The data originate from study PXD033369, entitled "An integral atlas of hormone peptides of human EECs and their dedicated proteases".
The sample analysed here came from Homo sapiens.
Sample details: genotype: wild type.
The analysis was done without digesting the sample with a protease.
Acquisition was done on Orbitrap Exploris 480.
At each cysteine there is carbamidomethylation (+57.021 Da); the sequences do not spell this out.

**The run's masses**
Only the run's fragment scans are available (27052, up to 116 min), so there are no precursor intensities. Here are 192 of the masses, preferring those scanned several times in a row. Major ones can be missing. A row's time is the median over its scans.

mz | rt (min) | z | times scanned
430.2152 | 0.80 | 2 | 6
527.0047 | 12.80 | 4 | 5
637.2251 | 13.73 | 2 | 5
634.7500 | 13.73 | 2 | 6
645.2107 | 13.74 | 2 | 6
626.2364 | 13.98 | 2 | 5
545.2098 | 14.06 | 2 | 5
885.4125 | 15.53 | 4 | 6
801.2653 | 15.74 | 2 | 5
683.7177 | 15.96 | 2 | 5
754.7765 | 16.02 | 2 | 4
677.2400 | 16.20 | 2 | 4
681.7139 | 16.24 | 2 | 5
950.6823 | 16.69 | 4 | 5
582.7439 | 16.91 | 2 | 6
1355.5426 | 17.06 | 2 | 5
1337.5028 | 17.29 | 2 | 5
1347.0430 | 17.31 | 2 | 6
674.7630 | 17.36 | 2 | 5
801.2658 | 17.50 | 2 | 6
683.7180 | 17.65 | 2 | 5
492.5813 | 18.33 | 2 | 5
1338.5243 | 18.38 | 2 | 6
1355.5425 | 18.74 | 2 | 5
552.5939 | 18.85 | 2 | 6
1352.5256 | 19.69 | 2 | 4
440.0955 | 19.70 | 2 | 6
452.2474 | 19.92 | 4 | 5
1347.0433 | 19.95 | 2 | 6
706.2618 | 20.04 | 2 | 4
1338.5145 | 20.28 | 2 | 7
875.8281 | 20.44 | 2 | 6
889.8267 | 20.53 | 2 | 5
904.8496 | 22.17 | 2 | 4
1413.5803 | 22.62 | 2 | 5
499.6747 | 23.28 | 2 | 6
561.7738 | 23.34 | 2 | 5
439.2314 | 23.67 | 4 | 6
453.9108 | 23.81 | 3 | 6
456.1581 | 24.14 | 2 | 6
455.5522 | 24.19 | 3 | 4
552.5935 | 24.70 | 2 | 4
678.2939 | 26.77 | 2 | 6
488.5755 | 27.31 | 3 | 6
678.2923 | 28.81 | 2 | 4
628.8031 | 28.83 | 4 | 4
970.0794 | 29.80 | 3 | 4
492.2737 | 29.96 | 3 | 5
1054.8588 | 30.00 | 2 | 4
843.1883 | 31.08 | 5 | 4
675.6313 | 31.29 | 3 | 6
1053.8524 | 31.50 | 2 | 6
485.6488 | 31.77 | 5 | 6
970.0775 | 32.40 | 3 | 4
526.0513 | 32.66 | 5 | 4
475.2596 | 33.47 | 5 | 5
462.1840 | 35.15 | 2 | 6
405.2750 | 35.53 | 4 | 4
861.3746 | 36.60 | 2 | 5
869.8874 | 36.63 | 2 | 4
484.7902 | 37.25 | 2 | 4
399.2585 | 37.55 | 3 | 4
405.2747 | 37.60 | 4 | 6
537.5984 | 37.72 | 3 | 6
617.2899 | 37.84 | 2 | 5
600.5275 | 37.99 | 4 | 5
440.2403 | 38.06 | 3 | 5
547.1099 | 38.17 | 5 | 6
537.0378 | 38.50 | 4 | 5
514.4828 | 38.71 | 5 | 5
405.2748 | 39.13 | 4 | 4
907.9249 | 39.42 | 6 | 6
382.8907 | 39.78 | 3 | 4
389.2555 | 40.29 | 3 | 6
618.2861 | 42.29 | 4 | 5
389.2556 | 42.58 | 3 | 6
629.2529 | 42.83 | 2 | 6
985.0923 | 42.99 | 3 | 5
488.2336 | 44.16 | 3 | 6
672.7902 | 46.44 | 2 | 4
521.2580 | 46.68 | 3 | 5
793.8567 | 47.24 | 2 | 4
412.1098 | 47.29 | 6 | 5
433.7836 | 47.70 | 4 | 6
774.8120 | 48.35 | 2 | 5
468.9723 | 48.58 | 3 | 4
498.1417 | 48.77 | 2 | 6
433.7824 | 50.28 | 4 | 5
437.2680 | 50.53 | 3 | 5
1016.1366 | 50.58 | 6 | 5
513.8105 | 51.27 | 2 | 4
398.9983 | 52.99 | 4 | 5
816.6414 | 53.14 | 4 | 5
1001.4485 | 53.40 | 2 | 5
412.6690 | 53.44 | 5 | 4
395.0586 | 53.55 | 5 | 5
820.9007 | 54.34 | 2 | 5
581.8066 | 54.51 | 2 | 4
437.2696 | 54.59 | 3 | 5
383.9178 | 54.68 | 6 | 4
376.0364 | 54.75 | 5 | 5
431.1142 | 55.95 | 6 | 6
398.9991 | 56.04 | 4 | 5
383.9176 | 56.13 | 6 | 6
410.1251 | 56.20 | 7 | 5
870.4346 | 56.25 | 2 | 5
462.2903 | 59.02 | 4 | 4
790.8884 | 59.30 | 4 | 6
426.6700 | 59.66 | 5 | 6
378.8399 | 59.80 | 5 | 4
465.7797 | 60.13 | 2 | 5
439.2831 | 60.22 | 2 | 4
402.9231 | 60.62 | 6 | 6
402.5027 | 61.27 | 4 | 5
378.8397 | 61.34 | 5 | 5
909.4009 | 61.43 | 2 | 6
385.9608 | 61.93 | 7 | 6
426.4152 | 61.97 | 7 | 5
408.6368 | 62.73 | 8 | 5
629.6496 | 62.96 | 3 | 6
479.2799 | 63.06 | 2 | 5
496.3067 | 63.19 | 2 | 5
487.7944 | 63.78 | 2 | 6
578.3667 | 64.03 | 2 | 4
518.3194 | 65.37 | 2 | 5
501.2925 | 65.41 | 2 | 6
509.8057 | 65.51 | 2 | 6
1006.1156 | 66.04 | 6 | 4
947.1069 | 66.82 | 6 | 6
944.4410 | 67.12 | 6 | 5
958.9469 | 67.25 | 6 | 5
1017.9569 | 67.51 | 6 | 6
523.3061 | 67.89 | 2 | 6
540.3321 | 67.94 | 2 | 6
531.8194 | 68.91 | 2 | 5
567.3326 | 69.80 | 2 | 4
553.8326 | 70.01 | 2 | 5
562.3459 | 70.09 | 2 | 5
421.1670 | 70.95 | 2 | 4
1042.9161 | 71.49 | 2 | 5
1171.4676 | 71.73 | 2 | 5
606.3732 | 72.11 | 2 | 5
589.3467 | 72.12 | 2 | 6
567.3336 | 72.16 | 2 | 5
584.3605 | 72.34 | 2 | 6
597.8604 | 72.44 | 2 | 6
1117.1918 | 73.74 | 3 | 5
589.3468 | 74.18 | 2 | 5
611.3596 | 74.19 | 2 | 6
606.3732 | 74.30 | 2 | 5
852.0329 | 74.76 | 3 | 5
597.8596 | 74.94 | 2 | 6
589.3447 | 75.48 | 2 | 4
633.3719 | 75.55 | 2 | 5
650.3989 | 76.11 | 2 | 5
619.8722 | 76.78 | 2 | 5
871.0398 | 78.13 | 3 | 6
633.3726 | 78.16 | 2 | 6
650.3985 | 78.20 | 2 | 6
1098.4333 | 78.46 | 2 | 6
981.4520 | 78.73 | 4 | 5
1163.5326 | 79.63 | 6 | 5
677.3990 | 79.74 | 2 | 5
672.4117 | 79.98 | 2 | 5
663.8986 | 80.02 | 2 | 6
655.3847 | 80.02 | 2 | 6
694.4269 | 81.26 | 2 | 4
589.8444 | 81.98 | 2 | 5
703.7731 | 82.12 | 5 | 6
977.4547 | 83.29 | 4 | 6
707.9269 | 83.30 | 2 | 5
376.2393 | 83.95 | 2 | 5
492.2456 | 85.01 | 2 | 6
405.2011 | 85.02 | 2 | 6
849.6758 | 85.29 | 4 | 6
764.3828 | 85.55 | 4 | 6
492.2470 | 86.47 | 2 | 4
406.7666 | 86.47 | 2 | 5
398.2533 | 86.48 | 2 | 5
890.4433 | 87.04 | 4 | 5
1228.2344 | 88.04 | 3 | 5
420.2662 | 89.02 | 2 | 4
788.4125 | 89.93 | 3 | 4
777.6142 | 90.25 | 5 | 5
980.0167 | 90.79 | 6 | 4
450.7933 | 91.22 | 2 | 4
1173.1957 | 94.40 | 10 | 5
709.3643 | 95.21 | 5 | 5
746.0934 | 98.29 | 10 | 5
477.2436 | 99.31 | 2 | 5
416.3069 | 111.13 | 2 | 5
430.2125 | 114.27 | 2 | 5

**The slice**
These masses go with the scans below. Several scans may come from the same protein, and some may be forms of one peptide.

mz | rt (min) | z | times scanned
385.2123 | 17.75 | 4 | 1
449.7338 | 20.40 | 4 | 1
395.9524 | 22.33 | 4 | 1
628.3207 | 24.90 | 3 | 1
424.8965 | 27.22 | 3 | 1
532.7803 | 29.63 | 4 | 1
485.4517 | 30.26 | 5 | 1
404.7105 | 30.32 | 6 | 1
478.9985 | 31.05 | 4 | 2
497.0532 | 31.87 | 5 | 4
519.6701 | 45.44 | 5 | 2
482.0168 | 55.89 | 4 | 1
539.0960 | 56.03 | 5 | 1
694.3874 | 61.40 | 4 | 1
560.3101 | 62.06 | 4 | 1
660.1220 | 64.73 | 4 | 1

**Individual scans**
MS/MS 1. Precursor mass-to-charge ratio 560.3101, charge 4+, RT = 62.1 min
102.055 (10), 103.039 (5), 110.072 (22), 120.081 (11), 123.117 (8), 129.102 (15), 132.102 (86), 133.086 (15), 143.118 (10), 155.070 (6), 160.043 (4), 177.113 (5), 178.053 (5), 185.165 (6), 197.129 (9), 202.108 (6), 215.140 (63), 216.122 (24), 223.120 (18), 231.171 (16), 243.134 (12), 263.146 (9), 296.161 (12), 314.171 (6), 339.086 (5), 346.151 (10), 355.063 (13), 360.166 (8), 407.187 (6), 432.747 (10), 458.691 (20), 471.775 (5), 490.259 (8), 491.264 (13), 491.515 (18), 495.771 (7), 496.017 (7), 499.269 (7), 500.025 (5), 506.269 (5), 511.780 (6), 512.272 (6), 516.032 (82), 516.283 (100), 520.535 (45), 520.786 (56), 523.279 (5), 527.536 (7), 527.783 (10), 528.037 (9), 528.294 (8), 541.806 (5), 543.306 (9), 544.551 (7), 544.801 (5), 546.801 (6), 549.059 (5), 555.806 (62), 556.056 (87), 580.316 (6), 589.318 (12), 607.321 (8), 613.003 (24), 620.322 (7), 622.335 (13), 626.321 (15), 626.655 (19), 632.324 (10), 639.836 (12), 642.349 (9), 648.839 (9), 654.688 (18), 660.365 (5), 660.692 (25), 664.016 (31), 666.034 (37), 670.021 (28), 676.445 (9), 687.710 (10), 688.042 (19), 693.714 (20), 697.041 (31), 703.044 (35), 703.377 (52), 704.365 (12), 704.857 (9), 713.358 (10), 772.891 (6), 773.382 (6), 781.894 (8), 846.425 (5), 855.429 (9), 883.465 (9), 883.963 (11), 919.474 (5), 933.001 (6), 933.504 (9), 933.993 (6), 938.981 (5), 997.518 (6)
Best hit: EIAHRFKDLGEEHFKGLVL (confidence 0.99)
Identified fragments: {"132.102": "y1", "231.171": "y2", "676.445": "y6", "471.775": "y8++", "642.349": "y16+++", "666.034": "y17+++", "243.134": "b2", "314.171": "b3", "997.518": "b8", "499.269": "b8++", "555.806": "b9++", "648.839": "b11++", "713.358": "b12++", "781.894": "b13++", "855.429": "b14++", "919.474": "b15++", "632.324": "b16+++", "670.021": "b17+++", "703.044": "b18+++", "527.783": "y9-NH3++", "296.161": "b3-H2O", "589.318": "b5-H2O", "432.747": "b7-H2O++", "490.259": "b8-H2O++", "546.801": "b9-H2O++", "639.836": "b11-H2O++", "704.365": "b12-H2O++", "704.857": "b12-NH3++", "772.891": "b13-H2O++", "773.382": "b13-NH3++", "846.425": "b14-H2O++", "938.981": "b16-H2O++", "102.055": "a1", "215.140": "a2", "556.056": "parent-NH3++++", "512.272": "internal AHRF", "110.072": "imm(H)", "120.081": "imm(F)", "703.377": "b18+++ isotope"}

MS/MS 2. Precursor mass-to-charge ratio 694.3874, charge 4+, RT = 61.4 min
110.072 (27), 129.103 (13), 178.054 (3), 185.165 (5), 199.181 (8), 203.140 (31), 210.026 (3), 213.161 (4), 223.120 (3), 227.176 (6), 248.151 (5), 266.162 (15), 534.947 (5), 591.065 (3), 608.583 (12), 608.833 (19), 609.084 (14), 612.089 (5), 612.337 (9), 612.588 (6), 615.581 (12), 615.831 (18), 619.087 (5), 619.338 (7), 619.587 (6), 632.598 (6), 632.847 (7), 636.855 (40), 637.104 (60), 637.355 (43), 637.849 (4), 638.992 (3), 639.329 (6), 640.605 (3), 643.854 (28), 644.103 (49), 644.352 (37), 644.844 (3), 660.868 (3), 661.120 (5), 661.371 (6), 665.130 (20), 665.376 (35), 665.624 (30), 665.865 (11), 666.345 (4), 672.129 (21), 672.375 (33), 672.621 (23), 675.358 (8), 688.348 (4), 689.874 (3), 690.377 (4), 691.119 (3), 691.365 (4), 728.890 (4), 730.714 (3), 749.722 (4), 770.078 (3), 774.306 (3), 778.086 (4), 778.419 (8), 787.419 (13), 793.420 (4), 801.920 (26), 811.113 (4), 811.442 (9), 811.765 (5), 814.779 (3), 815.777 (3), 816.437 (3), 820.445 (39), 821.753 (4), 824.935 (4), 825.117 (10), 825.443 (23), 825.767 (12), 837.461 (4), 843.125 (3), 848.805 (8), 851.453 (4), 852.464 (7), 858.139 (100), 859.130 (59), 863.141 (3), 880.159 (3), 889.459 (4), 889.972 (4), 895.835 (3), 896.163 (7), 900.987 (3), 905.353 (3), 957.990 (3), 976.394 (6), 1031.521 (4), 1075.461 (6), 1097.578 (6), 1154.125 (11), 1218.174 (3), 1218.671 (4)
Best hit: HKSEIAHRFKDLGEEHFKGLVLIA (confidence 0.99)
Identified fragments: {"203.140": "y2", "266.162": "b2", "675.358": "b11++", "824.935": "b14++", "889.459": "b15++", "957.990": "b16++", "638.992": "b16+++", "1031.521": "b17++", "730.714": "b18+++", "749.722": "b19+++", "787.419": "b20+++", "820.445": "b21+++", "858.139": "b22+++", "895.835": "b23+++", "248.151": "b2-H2O", "608.833": "b10-H2O++", "689.874": "parent-H2O++++", "110.072": "imm(H)", "639.329": "b16+++ isotope", "896.163": "b23+++ isotope"}

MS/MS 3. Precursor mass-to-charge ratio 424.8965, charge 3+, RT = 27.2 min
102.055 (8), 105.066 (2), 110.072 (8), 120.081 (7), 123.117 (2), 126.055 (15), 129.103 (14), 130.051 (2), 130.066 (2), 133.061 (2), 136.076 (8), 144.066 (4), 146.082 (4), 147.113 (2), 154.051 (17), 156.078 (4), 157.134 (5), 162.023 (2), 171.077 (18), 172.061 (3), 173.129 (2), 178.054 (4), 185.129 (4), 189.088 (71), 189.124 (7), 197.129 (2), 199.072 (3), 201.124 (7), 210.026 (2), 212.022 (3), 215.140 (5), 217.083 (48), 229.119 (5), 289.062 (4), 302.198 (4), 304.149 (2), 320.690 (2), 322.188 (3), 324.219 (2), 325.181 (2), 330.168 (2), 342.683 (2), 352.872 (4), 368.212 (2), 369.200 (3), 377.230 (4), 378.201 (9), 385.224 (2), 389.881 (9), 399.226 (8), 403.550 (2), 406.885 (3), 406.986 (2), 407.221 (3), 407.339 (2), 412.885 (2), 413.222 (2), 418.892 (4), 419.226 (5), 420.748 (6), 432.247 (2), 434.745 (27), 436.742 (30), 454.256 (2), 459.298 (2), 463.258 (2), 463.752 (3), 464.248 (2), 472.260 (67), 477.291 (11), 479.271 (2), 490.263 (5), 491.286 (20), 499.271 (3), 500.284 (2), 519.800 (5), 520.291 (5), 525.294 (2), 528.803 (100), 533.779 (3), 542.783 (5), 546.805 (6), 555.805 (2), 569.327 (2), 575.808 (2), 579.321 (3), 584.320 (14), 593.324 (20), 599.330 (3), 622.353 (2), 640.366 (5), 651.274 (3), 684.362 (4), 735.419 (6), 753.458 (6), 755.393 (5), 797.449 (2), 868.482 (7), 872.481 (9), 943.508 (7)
Best hit: SEIAHRFKDLG (confidence 0.99)
Identified fragments: {"189.124": "y2", "304.149": "y3", "432.247": "y4", "579.321": "y5", "735.419": "y6", "368.212": "y6++", "872.481": "y7", "436.742": "y7++", "943.508": "y8", "472.260": "y8++", "528.803": "y9++", "352.872": "y9+++", "593.324": "y10++", "217.083": "b2", "330.168": "b3", "542.783": "b9++", "599.330": "b10++", "463.258": "y8-H2O++", "463.752": "y8-NH3++", "519.800": "y9-H2O++", "520.291": "y9-NH3++", "584.320": "y10-H2O++", "199.072": "b2-H2O", "533.779": "b9-H2O++", "189.088": "a2", "418.892": "parent-H2O+++", "157.134": "internal IA-CO", "185.129": "internal IA", "201.124": "internal DL-CO", "229.119": "internal DL", "322.188": "internal IAH", "102.055": "imm(E)", "110.072": "imm(H)", "120.081": "imm(F)", "419.226": "parent-H2O+++ isotope"}

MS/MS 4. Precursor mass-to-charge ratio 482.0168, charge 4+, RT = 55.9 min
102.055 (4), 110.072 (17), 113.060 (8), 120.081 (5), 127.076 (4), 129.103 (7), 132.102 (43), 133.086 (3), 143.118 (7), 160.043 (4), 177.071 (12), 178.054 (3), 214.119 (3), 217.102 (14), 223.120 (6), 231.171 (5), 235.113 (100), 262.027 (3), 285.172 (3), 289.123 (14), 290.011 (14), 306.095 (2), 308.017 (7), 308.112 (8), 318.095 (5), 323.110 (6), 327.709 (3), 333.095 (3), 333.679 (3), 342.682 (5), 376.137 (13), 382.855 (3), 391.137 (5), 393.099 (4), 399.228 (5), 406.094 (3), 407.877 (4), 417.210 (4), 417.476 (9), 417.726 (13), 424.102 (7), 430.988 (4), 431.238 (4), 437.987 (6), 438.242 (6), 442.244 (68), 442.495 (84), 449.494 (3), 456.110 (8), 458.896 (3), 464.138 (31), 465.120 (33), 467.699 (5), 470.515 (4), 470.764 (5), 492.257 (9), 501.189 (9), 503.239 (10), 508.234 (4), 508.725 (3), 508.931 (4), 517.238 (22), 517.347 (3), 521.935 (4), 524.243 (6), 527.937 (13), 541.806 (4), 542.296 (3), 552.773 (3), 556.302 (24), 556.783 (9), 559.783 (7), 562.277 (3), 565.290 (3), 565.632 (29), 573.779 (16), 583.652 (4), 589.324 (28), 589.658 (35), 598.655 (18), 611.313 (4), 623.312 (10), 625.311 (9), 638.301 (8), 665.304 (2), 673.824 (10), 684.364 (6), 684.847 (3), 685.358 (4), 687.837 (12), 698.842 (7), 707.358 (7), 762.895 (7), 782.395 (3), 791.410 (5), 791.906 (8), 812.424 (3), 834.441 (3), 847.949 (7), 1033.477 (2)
Compared with scan 1, the neutral mass is about 313.17 Da lighter. Recurring here: that scan's y1 and y2. Shifted by that mass, divided by the ion's charge: that scan's b8++ to 342.682 (b5++ here), b9++ to 399.228 (b6++ here), b11++ to 492.257 (b8++ here), b12++ to 556.783 (b9++ here), b13++ to 625.311 (b10++ here).
Best hit: HRFKDLGEEHFKGLVL (confidence 0.99)
Identified fragments: {"132.102": "y1", "231.171": "y2", "285.172": "b4++", "684.364": "b5", "342.682": "b5++", "399.228": "b6++", "492.257": "b8++", "556.783": "b9++", "625.311": "b10++", "417.210": "b10+++", "698.842": "b11++", "762.895": "b12++", "508.931": "b12+++", "791.410": "b13++", "527.937": "b13+++", "847.949": "b14++", "565.632": "b14+++", "598.655": "b15+++", "556.302": "y10-NH3++", "333.679": "b5-H2O++", "782.395": "b13-H2O++", "102.055": "imm(E)", "110.072": "imm(H)", "120.081": "imm(F)", "791.906": "b13++ isotope"}

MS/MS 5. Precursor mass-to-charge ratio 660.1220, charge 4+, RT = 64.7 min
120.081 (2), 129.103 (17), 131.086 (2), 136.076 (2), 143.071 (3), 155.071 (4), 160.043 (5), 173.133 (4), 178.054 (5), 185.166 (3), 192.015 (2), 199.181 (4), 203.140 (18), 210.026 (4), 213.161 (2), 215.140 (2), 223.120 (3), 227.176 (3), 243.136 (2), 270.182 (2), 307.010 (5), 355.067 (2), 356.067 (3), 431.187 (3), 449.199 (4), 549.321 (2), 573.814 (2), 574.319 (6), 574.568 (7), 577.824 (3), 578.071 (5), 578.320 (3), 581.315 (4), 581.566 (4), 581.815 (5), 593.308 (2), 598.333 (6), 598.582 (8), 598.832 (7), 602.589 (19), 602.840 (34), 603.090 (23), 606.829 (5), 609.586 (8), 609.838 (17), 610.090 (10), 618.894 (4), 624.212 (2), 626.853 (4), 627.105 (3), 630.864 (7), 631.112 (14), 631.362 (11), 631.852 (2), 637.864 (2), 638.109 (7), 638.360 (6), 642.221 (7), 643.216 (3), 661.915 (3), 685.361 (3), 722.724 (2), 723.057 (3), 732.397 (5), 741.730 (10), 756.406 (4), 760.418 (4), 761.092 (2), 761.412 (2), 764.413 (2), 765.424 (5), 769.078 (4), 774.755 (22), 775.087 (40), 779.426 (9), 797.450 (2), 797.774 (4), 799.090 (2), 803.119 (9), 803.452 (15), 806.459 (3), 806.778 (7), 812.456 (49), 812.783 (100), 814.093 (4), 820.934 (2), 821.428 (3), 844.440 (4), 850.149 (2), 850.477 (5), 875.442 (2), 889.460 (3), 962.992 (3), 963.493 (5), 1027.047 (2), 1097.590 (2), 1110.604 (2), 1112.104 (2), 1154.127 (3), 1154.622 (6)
Compared with scan 2, the neutral mass is about 137.06 Da lighter. Shared peaks include scan 2's y2. Moved by the same mass, divided by the ion's charge: that scan's b11++ to 606.829 (b10++ here), b14++ to 756.406 (b13++ here), b15++ to 820.934 (b14++ here), b16++ to 889.460 (b15++ here), b16+++ to 593.308 (b15+++ here).
Best hit: KSEIAHRFKDLGEEHFKGLVLIA (confidence 0.99)
Identified fragments: {"203.140": "y2", "549.321": "b9++", "606.829": "b10++", "756.406": "b13++", "820.934": "b14++", "889.460": "b15++", "593.308": "b15+++", "962.992": "b16++", "1027.047": "b17++", "1112.104": "b19++", "741.730": "b19+++", "774.755": "b20+++", "812.456": "b21+++", "850.149": "b22+++", "120.081": "imm(F)", "775.087": "b20+++ isotope", "821.428": "b14++ isotope", "850.477": "b22+++ isotope", "963.493": "b16++ isotope"}

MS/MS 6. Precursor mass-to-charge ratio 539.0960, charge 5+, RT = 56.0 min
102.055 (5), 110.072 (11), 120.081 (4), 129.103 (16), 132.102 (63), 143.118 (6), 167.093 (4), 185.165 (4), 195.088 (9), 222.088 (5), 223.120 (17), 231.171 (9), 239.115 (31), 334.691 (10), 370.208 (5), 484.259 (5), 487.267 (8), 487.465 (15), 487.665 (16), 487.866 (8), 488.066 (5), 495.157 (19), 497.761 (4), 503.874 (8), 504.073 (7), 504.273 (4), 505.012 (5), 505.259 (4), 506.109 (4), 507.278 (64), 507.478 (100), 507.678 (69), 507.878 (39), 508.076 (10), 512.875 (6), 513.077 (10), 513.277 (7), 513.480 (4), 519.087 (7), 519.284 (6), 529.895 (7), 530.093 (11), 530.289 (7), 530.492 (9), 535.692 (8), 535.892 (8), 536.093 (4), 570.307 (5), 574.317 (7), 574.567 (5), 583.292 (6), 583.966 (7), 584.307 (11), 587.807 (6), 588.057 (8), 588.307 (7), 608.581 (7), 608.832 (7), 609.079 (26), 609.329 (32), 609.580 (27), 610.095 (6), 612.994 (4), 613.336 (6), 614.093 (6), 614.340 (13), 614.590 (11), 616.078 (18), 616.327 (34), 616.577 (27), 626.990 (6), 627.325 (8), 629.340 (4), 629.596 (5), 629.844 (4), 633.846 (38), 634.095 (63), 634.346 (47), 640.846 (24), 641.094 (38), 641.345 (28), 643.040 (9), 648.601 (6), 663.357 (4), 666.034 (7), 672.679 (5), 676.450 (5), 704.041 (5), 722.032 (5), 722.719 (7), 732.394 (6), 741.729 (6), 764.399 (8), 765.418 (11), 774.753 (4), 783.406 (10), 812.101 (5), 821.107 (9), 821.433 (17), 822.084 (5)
Relative to scan 1, the neutral mass is about 453.23 Da heavier. Shared peaks include that scan's y1, y2, y6 and y17+++. Shifted by that mass, divided by the ion's charge: scan 1's b16+++ to 783.406 (b20+++ here), b17+++ to 821.107 (b21+++ here).
Best hit: THKSEIAHRFKDLGEEHFKGLVL (confidence 0.90)
Identified fragments: {"132.102": "y1", "231.171": "y2", "676.450": "y6", "666.034": "y17+++", "239.115": "b2", "583.292": "b5", "484.259": "b12+++", "626.990": "b16+++", "672.679": "b17+++", "764.399": "b19+++", "783.406": "b20+++", "821.107": "b21+++", "535.692": "parent-NH3^5", "102.055": "imm(E)", "110.072": "imm(H)", "120.081": "imm(F)", "535.892": "parent-NH3^5 isotope", "536.093": "parent-NH3^5 2nd isotope", "627.325": "b16+++ isotope"}

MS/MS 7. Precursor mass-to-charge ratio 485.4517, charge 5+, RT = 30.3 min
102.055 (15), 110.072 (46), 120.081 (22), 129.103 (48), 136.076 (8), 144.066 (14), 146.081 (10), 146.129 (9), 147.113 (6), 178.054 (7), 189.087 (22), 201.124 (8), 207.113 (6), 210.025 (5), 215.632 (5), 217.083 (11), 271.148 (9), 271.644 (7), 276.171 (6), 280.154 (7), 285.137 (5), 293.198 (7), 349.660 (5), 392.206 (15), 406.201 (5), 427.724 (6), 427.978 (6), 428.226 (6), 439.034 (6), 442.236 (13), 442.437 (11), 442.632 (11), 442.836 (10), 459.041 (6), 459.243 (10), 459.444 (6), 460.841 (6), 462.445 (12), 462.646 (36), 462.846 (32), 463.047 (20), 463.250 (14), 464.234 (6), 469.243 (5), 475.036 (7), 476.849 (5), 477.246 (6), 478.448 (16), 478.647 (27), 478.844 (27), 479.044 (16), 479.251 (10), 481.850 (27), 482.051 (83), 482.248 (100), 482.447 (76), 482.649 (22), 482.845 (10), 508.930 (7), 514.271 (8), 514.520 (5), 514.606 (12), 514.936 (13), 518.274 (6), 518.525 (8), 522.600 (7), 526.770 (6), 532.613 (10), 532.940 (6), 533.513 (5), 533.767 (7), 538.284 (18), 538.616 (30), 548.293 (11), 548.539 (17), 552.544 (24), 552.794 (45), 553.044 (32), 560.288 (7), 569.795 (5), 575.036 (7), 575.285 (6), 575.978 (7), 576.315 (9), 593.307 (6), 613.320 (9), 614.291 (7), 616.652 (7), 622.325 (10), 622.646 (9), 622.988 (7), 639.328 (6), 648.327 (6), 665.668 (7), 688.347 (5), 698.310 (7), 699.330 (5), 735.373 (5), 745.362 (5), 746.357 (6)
Best hit: DTHKSEIAHRFKDLGEEHFK-[-0.9840] (confidence 0.99)
Identified fragments: {"146.129": "y1", "293.198": "y2", "215.632": "y3++", "280.154": "y4++", "688.347": "y5", "745.362": "y6", "514.606": "y12+++", "538.284": "y13+++", "575.978": "y14+++", "442.236": "y18^5", "462.445": "y19^5", "217.083": "b2", "285.137": "b5++", "698.310": "b6", "349.660": "b6++", "406.201": "b7++", "522.600": "b13+++", "560.288": "b14+++", "622.325": "b16+++", "129.103": "y1-NH3", "276.171": "y2-NH3", "271.148": "y4-H2O++", "271.644": "y4-NH3++", "464.234": "b4-H2O", "189.087": "a2", "481.850": "parent-H2O^5", "482.051": "parent-NH3^5", "102.055": "imm(E)", "110.072": "imm(H)", "120.081": "imm(F)", "442.437": "y18^5 isotope", "482.248": "parent-NH3^5 isotope", "482.447": "parent-NH3^5 2nd isotope", "482.649": "parent-NH3^5 3rd isotope", "514.936": "y12+++ isotope", "538.616": "y13+++ isotope", "576.315": "y14+++ isotope"}

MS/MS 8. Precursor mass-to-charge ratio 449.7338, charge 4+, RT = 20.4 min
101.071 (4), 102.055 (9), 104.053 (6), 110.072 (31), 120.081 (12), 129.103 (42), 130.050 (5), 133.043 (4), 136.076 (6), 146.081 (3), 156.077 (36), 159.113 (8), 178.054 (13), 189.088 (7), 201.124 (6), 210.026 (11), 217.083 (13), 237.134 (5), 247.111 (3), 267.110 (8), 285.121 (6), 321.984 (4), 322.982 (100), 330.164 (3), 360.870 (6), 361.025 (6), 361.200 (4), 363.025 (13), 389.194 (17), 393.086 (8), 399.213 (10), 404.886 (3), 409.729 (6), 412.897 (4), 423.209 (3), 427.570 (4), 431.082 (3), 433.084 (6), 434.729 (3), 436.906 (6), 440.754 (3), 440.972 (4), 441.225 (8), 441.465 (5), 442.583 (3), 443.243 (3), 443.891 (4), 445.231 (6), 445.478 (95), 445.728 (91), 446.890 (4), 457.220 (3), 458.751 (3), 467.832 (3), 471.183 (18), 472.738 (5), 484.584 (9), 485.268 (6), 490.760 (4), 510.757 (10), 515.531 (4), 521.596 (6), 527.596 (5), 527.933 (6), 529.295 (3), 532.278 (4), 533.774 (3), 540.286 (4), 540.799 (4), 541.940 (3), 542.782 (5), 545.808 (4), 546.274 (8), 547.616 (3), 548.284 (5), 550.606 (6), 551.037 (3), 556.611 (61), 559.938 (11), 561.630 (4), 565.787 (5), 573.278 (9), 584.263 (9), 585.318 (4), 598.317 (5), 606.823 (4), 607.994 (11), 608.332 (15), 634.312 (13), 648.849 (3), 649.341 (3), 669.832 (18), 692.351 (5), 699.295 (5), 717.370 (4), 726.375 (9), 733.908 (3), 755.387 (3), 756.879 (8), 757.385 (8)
Best hit: KSEIAHRFKDLGEEH (confidence 0.99)
Identified fragments: {"156.077": "y1", "285.121": "y2", "471.183": "y4", "584.263": "y5", "699.295": "y6", "565.787": "y9++", "634.312": "y10++", "423.209": "y10+++", "669.832": "y11++", "446.890": "y11+++", "726.375": "y12++", "484.584": "y12+++", "527.596": "y13+++", "556.611": "y14+++", "529.295": "b5", "485.268": "b8++", "606.823": "b10++", "404.886": "b10+++", "442.583": "b11+++", "547.616": "b14+++", "267.110": "y2-H2O", "717.370": "y12-H2O++", "649.341": "b6-NH3", "540.799": "b9-NH3++", "598.317": "b10-NH3++", "445.231": "parent-H2O++++", "445.478": "parent-NH3++++", "330.164": "internal SEI", "102.055": "imm(E)", "110.072": "imm(H)", "120.081": "imm(F)", "445.728": "parent-NH3++++ isotope", "527.933": "y13+++ isotope"}

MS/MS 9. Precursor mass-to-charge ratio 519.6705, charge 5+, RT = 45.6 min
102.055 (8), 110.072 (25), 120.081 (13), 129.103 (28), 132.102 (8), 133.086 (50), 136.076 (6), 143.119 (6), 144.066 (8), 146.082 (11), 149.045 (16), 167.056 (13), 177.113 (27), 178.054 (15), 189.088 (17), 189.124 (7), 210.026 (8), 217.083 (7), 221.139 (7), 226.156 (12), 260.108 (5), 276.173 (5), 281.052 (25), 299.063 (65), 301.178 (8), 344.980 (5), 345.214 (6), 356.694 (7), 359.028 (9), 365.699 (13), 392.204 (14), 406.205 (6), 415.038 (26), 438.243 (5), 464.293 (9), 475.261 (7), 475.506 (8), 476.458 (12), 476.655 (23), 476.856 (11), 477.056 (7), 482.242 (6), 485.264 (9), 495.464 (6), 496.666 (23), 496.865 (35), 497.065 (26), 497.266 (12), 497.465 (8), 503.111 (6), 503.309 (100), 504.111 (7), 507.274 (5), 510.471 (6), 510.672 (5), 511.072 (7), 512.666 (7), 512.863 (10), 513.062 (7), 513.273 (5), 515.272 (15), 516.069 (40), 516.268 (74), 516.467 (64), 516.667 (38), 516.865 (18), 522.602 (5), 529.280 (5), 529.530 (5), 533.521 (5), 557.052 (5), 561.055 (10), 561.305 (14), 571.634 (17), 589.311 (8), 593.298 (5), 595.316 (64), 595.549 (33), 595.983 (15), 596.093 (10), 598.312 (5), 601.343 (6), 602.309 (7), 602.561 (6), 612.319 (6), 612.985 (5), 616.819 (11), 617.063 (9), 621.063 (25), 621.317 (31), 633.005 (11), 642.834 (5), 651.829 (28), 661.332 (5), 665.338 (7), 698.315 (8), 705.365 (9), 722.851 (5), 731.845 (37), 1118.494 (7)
Against scan 7, this peptide measures about 171.09 Da heavier. Shared peaks include scan 7's b2, b6, b7++ and b13+++. Moved by the same mass, divided by the ion's charge: that scan's y2 to 464.293 (y4 here), y3++ to 301.178 (y5++ here), y4++ to 365.699 (y6++ here), y12+++ to 571.634 (y14+++ here), y13+++ to 595.316 (y15+++ here).
Best hit: DTHKSEIAHRFKDLGEEHFKGL (confidence 0.99)
Identified fragments: {"132.102": "y1", "189.124": "y2", "464.293": "y4", "601.343": "y5", "301.178": "y5++", "365.699": "y6++", "515.272": "y9++", "571.634": "y14+++", "595.316": "y15+++", "633.005": "y16+++", "476.458": "y20^5", "496.666": "y21^5", "217.083": "b2", "482.242": "b4", "698.315": "b6", "406.205": "b7++", "522.602": "b13+++", "665.338": "b17+++", "356.694": "y6-H2O++", "189.088": "a2", "516.069": "parent-H2O^5", "516.268": "parent-NH3^5", "102.055": "imm(E)", "110.072": "imm(H)", "120.081": "imm(F)", "476.655": "y20^5 isotope", "476.856": "y20^5 2nd isotope", "477.056": "y20^5 3rd isotope", "496.865": "y21^5 isotope", "497.065": "y21^5 2nd isotope", "497.266": "y21^5 3rd isotope", "516.467": "parent-NH3^5 isotope", "516.667": "parent-NH3^5 2nd isotope", "516.865": "parent-NH3^5 3rd isotope"}

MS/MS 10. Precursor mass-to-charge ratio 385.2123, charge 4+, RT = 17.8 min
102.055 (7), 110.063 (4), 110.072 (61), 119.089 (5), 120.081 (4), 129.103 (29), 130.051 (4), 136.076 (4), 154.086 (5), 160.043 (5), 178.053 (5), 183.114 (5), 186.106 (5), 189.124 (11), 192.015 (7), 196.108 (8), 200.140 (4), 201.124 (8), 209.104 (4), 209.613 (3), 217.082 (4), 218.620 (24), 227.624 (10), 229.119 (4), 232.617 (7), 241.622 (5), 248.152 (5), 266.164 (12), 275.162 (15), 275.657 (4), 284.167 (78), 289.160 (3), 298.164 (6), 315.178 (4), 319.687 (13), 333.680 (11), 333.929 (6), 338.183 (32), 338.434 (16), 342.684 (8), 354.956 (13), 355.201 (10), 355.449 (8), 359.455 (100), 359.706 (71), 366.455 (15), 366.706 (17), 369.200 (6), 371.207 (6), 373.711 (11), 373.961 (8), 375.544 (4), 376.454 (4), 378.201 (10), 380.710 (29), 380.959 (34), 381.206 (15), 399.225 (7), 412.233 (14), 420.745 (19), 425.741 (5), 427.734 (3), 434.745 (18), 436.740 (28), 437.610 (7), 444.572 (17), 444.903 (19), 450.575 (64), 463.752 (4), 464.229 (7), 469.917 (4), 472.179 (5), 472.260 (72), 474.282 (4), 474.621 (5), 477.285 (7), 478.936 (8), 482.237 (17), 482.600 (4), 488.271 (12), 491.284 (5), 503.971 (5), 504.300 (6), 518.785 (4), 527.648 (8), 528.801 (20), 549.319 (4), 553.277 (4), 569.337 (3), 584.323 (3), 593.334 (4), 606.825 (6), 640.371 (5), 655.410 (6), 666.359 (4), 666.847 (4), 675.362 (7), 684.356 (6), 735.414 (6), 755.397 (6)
Relative to scan 3, the neutral mass is about 265.15 Da heavier. The peaks in common include that scan's y2, y6, y7++, y8++, y9++ and y10++. Moved by the same mass, divided by the ion's charge: that scan's b2 to 482.237 (b4 here), b9++ to 675.362 (b11++ here).
Best hit: HKSEIAHRFKDLG (confidence 0.99)
Identified fragments: {"189.124": "y2", "735.414": "y6", "436.740": "y7++", "472.260": "y8++", "315.178": "y8+++", "528.801": "y9++", "593.334": "y10++", "266.164": "b2", "482.237": "b4", "241.622": "b4++", "298.164": "b5++", "666.359": "b6", "333.680": "b6++", "412.233": "b10+++", "675.362": "b11++", "450.575": "b11+++", "488.271": "b12+++", "427.734": "y7-H2O++", "463.752": "y8-NH3++", "584.323": "y10-H2O++", "248.152": "b2-H2O", "464.229": "b4-H2O", "232.617": "b4-H2O++", "289.160": "b5-H2O++", "666.847": "b11-NH3++", "380.710": "parent-H2O++++", "380.959": "parent-NH3++++", "569.337": "internal HRFK", "102.055": "imm(E)", "110.072": "imm(H)", "120.081": "imm(F)", "381.206": "parent-NH3++++ isotope"}

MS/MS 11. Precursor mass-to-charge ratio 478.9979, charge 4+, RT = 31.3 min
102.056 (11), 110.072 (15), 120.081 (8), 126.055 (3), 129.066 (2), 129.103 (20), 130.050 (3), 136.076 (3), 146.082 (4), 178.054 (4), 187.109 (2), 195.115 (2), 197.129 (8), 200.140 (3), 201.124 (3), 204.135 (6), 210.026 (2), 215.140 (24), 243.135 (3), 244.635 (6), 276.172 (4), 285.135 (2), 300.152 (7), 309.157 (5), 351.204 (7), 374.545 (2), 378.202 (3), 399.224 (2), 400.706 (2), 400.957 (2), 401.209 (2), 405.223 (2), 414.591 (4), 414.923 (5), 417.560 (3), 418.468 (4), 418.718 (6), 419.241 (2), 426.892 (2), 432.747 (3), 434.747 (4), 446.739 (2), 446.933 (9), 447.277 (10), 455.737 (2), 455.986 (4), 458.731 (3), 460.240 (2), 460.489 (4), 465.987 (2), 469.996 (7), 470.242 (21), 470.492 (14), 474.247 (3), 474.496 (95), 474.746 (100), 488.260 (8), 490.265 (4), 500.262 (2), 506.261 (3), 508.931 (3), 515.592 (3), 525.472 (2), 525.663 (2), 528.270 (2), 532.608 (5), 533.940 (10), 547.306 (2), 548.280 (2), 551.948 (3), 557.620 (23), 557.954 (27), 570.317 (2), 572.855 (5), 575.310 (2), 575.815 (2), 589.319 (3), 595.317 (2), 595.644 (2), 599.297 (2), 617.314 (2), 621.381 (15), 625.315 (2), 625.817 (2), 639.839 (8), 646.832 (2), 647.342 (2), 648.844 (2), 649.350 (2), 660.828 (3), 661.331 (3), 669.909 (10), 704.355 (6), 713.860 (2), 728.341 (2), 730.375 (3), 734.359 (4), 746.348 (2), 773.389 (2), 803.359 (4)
Relative to scan 1, this peptide measures about 325.25 Da lighter. The peaks in common include scan 1's b2 and b11++. Moved by the same mass, divided by the ion's charge: that scan's y6 to 351.204 (y3 here), y8++ to 309.157 (y5++ here), y16+++ to 533.940 (y13+++ here), y17+++ to 557.620 (y14+++ here).
Best hit: EIAHRFKDLGEEHFKG (confidence 0.99)
Identified fragments: {"204.135": "y2", "351.204": "y3", "488.260": "y4", "244.635": "y4++", "309.157": "y5++", "746.348": "y6", "458.731": "y8++", "533.940": "y13+++", "400.706": "y13++++", "557.620": "y14+++", "418.468": "y14++++", "595.317": "y15+++", "446.739": "y15++++", "243.135": "b2", "648.844": "b11++", "187.109": "y2-NH3", "599.297": "y5-H2O", "300.152": "y5-H2O++", "728.341": "y6-H2O", "589.319": "b5-H2O", "432.747": "b7-H2O++", "490.265": "b8-H2O++", "575.310": "b10-H2O++", "639.839": "b11-H2O++", "704.355": "b12-H2O++", "102.056": "a1", "215.140": "a2", "474.496": "parent-H2O++++", "474.746": "parent-NH3++++", "276.172": "internal FK", "285.135": "internal HF", "110.072": "imm(H)", "120.081": "imm(F)", "400.957": "y13++++ isotope", "401.209": "y13++++ 2nd isotope", "418.718": "y14++++ isotope", "557.954": "y14+++ isotope", "575.815": "b10-H2O++ isotope", "649.350": "b11++ isotope"}

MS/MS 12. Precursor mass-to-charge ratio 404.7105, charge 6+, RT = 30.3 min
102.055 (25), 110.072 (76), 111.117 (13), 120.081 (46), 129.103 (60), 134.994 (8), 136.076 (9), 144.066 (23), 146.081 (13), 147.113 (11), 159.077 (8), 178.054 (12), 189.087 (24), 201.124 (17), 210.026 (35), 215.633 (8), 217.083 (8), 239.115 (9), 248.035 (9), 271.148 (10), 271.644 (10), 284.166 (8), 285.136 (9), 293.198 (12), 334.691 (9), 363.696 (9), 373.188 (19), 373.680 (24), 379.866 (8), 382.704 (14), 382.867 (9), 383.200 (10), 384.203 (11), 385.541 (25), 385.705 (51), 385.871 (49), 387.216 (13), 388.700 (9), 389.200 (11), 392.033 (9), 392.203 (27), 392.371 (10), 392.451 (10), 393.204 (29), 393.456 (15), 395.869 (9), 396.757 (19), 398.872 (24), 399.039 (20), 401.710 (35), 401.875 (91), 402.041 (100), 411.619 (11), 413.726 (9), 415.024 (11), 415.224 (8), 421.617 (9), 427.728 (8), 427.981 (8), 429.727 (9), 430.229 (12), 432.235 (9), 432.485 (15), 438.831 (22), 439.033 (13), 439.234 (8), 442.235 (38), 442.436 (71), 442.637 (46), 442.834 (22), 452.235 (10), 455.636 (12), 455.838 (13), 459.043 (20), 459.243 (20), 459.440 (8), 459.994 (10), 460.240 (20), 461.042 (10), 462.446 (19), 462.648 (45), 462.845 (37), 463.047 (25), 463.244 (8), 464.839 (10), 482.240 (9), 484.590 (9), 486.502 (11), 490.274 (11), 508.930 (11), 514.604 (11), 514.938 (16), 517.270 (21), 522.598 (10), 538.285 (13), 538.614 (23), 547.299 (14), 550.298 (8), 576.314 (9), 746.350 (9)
Same neutral mass as scan 7, in a different charge state and at about the same time. Shared peaks include that scan's b2, b5++, b13+++, y2, y3++, y12+++ and y13+++.
Best hit: DTHKSEIAHRFKDLGEEHFK-[-0.9840] (confidence 0.90)
Identified fragments: {"293.198": "y2", "215.633": "y3++", "373.188": "y6++", "429.727": "y7++", "514.604": "y12+++", "538.285": "y13+++", "385.541": "y19^6", "217.083": "b2", "482.240": "b4", "285.136": "b5++", "522.598": "b13+++", "129.103": "y1-NH3", "271.148": "y4-H2O++", "271.644": "y4-NH3++", "189.087": "a2", "401.710": "parent-H2O^6", "401.875": "parent-NH3^6", "547.299": "internal RFKD", "102.055": "imm(E)", "110.072": "imm(H)", "120.081": "imm(F)", "385.705": "y19^6 isotope", "385.871": "y19^6 2nd isotope", "402.041": "parent-NH3^6 isotope", "514.938": "y12+++ isotope"}

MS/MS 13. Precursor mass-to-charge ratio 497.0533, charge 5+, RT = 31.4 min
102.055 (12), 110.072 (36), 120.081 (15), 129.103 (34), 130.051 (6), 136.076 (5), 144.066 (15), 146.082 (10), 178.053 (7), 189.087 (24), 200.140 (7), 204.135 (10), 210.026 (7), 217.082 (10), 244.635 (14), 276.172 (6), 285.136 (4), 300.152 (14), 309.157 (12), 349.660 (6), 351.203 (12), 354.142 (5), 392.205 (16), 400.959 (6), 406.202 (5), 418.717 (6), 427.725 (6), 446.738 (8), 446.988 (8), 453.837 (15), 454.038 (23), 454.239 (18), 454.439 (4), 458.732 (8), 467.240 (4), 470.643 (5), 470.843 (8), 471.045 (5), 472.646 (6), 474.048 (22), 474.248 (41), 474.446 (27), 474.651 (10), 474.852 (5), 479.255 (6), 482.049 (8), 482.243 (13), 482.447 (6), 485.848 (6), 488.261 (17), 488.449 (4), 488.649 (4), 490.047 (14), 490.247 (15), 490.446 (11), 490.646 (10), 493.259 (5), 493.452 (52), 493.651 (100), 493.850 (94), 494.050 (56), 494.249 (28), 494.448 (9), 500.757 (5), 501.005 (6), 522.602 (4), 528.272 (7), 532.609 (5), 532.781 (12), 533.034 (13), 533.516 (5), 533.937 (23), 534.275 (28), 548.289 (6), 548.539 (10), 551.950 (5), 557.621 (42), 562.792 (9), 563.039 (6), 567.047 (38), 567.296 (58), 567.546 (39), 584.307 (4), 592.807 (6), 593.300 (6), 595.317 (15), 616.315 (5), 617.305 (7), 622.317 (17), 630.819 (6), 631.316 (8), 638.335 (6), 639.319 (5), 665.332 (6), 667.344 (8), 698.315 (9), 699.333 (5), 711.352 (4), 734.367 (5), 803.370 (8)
Against scan 9, the neutral mass is about 113.09 Da lighter. Shared peaks include that scan's b2, b4, b6, b7++, b13+++ and b17+++. Shifted by that mass, divided by the ion's charge: that scan's y4 to 351.203 (y3 here), y5 to 488.261 (y4 here), y5++ to 244.635 (y4++ here), y6++ to 309.157 (y5++ here), y9++ to 458.732 (y8++ here).
Best hit: DTHKSEIAHRFKDLGEEHFKG (confidence 0.99)
Identified fragments: {"204.135": "y2", "351.203": "y3", "488.261": "y4", "244.635": "y4++", "617.305": "y5", "309.157": "y5++", "803.370": "y7", "458.732": "y8++", "533.937": "y13+++", "557.621": "y14+++", "595.317": "y15+++", "638.335": "y16+++", "667.344": "y17+++", "453.837": "y19^5", "474.048": "y20^5", "217.082": "b2", "354.142": "b3", "482.243": "b4", "285.136": "b5++", "698.315": "b6", "349.660": "b6++", "406.202": "b7++", "522.602": "b13+++", "622.317": "b16+++", "665.332": "b17+++", "300.152": "y5-H2O++", "189.087": "a2", "454.239": "a4", "493.452": "parent-H2O^5", "493.651": "parent-NH3^5", "102.055": "imm(E)", "110.072": "imm(H)", "120.081": "imm(F)", "454.038": "y19^5 isotope", "474.248": "y20^5 isotope", "474.446": "y20^5 2nd isotope", "474.651": "y20^5 3rd isotope", "493.850": "parent-NH3^5 isotope", "494.050": "parent-NH3^5 2nd isotope", "494.249": "parent-NH3^5 3rd isotope", "534.275": "y13+++ isotope"}

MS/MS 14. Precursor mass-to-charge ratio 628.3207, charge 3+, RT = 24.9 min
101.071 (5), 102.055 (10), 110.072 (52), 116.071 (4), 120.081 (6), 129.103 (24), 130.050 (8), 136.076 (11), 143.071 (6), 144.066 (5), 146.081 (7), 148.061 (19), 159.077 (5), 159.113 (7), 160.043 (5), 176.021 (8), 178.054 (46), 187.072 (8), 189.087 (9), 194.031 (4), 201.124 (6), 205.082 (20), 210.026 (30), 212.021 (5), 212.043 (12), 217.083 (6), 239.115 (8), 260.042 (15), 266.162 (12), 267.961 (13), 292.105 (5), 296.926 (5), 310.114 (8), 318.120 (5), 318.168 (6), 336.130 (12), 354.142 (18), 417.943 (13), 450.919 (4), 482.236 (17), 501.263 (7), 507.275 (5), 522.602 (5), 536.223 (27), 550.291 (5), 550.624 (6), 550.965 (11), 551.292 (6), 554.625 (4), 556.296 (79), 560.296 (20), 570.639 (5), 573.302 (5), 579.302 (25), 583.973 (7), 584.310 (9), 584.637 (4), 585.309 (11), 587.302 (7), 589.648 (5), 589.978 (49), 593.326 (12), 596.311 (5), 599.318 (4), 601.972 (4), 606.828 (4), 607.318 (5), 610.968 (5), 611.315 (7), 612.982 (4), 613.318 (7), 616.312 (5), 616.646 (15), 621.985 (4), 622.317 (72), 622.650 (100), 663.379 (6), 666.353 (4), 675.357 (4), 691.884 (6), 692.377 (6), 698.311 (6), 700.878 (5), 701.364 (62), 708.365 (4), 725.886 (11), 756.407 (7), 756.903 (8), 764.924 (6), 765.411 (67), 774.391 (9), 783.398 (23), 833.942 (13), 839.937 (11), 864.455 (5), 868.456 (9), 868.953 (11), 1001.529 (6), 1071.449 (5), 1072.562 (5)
Compared with scan 13, the neutral mass is about 598.29 Da lighter. Shared peaks include scan 13's b2, b3, b4 and b6. Moved by the same mass: that scan's y7 to 205.082 (y2 here).
Best hit: DTHKSEIAHRFKDLGE (confidence 0.99)
Identified fragments: {"148.061": "y1", "205.082": "y2", "318.168": "y3", "708.365": "y6", "864.455": "y7", "1001.529": "y8", "501.263": "y8++", "1072.562": "y9", "593.326": "y10++", "701.364": "y12++", "765.411": "y13++", "833.942": "y14++", "556.296": "y14+++", "589.978": "y15+++", "217.083": "b2", "354.142": "b3", "482.236": "b4", "698.311": "b6", "725.886": "b12++", "783.398": "b13++", "839.937": "b14++", "868.456": "b15++", "130.050": "y1-H2O", "187.072": "y2-H2O", "756.407": "y13-H2O++", "756.903": "y13-NH3++", "336.130": "b3-H2O", "579.302": "b10-H2O++", "774.391": "b13-H2O++", "189.087": "a2", "622.317": "parent-H2O+++", "622.650": "parent-NH3+++", "239.115": "internal TH", "266.162": "internal HK", "102.055": "imm(E)", "110.072": "imm(H)", "120.081": "imm(F)", "868.953": "b15++ isotope"}

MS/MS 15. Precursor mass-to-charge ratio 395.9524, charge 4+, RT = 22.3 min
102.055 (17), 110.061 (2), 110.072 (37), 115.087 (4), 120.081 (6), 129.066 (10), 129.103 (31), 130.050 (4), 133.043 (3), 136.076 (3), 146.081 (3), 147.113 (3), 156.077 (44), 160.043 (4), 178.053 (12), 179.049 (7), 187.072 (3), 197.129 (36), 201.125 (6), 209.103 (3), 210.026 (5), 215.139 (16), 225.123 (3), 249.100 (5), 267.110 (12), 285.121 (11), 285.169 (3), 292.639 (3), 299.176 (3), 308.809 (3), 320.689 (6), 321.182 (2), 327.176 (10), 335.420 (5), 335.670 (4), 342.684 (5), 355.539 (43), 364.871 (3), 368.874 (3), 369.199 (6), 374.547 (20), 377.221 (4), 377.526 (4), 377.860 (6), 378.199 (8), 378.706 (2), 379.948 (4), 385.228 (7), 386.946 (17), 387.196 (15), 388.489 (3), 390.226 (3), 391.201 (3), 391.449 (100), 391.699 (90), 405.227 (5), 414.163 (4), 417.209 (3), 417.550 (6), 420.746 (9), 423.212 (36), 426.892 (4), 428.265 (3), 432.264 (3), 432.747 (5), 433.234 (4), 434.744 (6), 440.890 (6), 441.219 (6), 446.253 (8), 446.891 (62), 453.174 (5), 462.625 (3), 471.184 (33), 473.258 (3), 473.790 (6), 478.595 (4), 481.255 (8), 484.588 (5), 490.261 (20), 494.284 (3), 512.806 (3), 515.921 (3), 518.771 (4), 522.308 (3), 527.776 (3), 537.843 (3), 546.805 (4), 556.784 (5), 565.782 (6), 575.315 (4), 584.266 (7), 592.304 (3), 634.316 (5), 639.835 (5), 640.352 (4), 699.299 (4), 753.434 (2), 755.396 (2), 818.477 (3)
Relative to scan 8, the neutral mass is about 215.13 Da lighter. Shared peaks include scan 8's y4, y5, y6, y9++, y10++, y10+++, y11+++ and y12+++.
Best hit: EIAHRFKDLGEEH (confidence 0.99)
Identified fragments: {"156.077": "y1", "285.121": "y2", "414.163": "y3", "471.184": "y4", "584.266": "y5", "292.639": "y5++", "699.299": "y6", "565.782": "y9++", "377.526": "y9+++", "634.316": "y10++", "423.212": "y10+++", "446.891": "y11+++", "335.420": "y11++++", "484.588": "y12+++", "267.110": "y2-H2O", "453.174": "y4-H2O", "556.784": "y9-H2O++", "225.123": "b2-H2O", "432.747": "b7-H2O++", "433.234": "b7-NH3++", "490.261": "b8-H2O++", "546.805": "b9-H2O++", "575.315": "b10-H2O++", "639.835": "b11-H2O++", "102.055": "a1", "215.139": "a2", "391.449": "parent-H2O++++", "391.699": "parent-NH3++++", "187.072": "internal GE", "209.103": "internal AH", "391.201": "internal FKD", "110.072": "imm(H)", "120.081": "imm(F)", "335.670": "y11++++ isotope", "377.860": "y9+++ isotope"}

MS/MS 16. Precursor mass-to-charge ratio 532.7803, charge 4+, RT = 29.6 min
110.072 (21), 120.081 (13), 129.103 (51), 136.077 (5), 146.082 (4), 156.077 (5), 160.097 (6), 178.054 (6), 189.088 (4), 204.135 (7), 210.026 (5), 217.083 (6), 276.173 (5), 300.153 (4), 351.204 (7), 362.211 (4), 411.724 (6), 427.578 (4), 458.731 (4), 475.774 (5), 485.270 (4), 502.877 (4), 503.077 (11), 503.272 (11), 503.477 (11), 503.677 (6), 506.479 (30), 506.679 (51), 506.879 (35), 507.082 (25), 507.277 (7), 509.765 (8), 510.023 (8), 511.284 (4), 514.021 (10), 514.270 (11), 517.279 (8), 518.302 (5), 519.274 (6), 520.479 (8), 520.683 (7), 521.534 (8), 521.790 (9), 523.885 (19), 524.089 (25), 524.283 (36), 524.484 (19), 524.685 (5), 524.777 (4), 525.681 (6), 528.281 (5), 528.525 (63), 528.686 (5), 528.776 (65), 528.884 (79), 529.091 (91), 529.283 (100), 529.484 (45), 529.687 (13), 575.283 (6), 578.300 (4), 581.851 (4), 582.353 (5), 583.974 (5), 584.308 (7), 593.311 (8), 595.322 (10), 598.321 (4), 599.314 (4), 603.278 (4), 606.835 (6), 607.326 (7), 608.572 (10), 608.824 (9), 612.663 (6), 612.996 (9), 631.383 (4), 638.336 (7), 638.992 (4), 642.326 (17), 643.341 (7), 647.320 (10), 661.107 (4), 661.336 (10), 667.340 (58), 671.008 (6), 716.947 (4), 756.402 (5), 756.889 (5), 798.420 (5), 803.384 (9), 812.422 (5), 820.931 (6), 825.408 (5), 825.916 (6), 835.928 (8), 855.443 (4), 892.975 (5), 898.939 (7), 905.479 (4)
Compared with scan 11, the neutral mass is about 215.13 Da heavier. Shared peaks include scan 11's y2, y3, y8++ and y15+++. Moved by the same mass, divided by the ion's charge: scan 11's b11++ to 756.402 (b13++ here).
Best hit: KSEIAHRFKDLGEEHFKG (confidence 0.99)
Identified fragments: {"204.135": "y2", "351.204": "y3", "803.384": "y7", "458.731": "y8++", "835.928": "y14++", "595.322": "y15+++", "638.336": "y16+++", "667.340": "y17+++", "485.270": "b8++", "606.835": "b10++", "756.402": "b13++", "820.931": "b14++", "593.311": "b15+++", "642.326": "b16+++", "300.153": "y5-H2O++", "511.284": "b5-H2O", "598.321": "b10-NH3++", "812.422": "b14-NH3++", "528.281": "parent-H2O++++", "528.525": "parent-NH3++++", "110.072": "imm(H)", "120.081": "imm(F)", "528.776": "parent-NH3++++ isotope"}

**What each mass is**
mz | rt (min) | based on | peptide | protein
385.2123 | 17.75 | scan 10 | HKSEIAHRFKDLG | ALB of Bos taurus, a contaminant
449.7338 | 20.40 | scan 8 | KSEIAHRFKDLGEEH | ALB of Bos taurus, a contaminant
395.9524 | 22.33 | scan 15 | EIAHRFKDLGEEH | ALB of Bos taurus, a contaminant
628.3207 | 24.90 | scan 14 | DTHKSEIAHRFKDLGE | ALB of Bos taurus, a contaminant
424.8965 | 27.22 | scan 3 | SEIAHRFKDLG | ALB of Bos taurus, a contaminant
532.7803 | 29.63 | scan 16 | KSEIAHRFKDLGEEHFKG | ALB of Bos taurus, a contaminant
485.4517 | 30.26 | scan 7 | DTHKSEIAHRFKDLGEEHFK-[-0.9840] | ALB of Bos taurus, a contaminant
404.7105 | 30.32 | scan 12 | DTHKSEIAHRFKDLGEEHFK-[-0.9840] | ALB of Bos taurus, a contaminant
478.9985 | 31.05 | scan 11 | EIAHRFKDLGEEHFKG | ALB of Bos taurus, a contaminant
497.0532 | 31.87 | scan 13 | DTHKSEIAHRFKDLGEEHFKG | ALB of Bos taurus, a contaminant
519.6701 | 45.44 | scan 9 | DTHKSEIAHRFKDLGEEHFKGL | ALB of Bos taurus, a contaminant
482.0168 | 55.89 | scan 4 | HRFKDLGEEHFKGLVL | ALB of Bos taurus, a contaminant
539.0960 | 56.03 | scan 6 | THKSEIAHRFKDLGEEHFKGLVL | ALB of Bos taurus, a contaminant
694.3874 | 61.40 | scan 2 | HKSEIAHRFKDLGEEHFKGLVLIA | ALB of Bos taurus, a contaminant
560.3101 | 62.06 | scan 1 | EIAHRFKDLGEEHFKGLVL | ALB of Bos taurus, a contaminant
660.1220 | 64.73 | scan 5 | KSEIAHRFKDLGEEHFKGLVLIA | ALB of Bos taurus, a contaminant

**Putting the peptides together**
- Scans 1, 2, 3, 4, 5, 6, 7, 8, 9, 10, 11, 12, 13, 14, 15 and 16: 15 peptides of Albumin (ALB, P02769, Bos taurus), a common contaminant. These scans cover residues 25-50 of its 607 residues.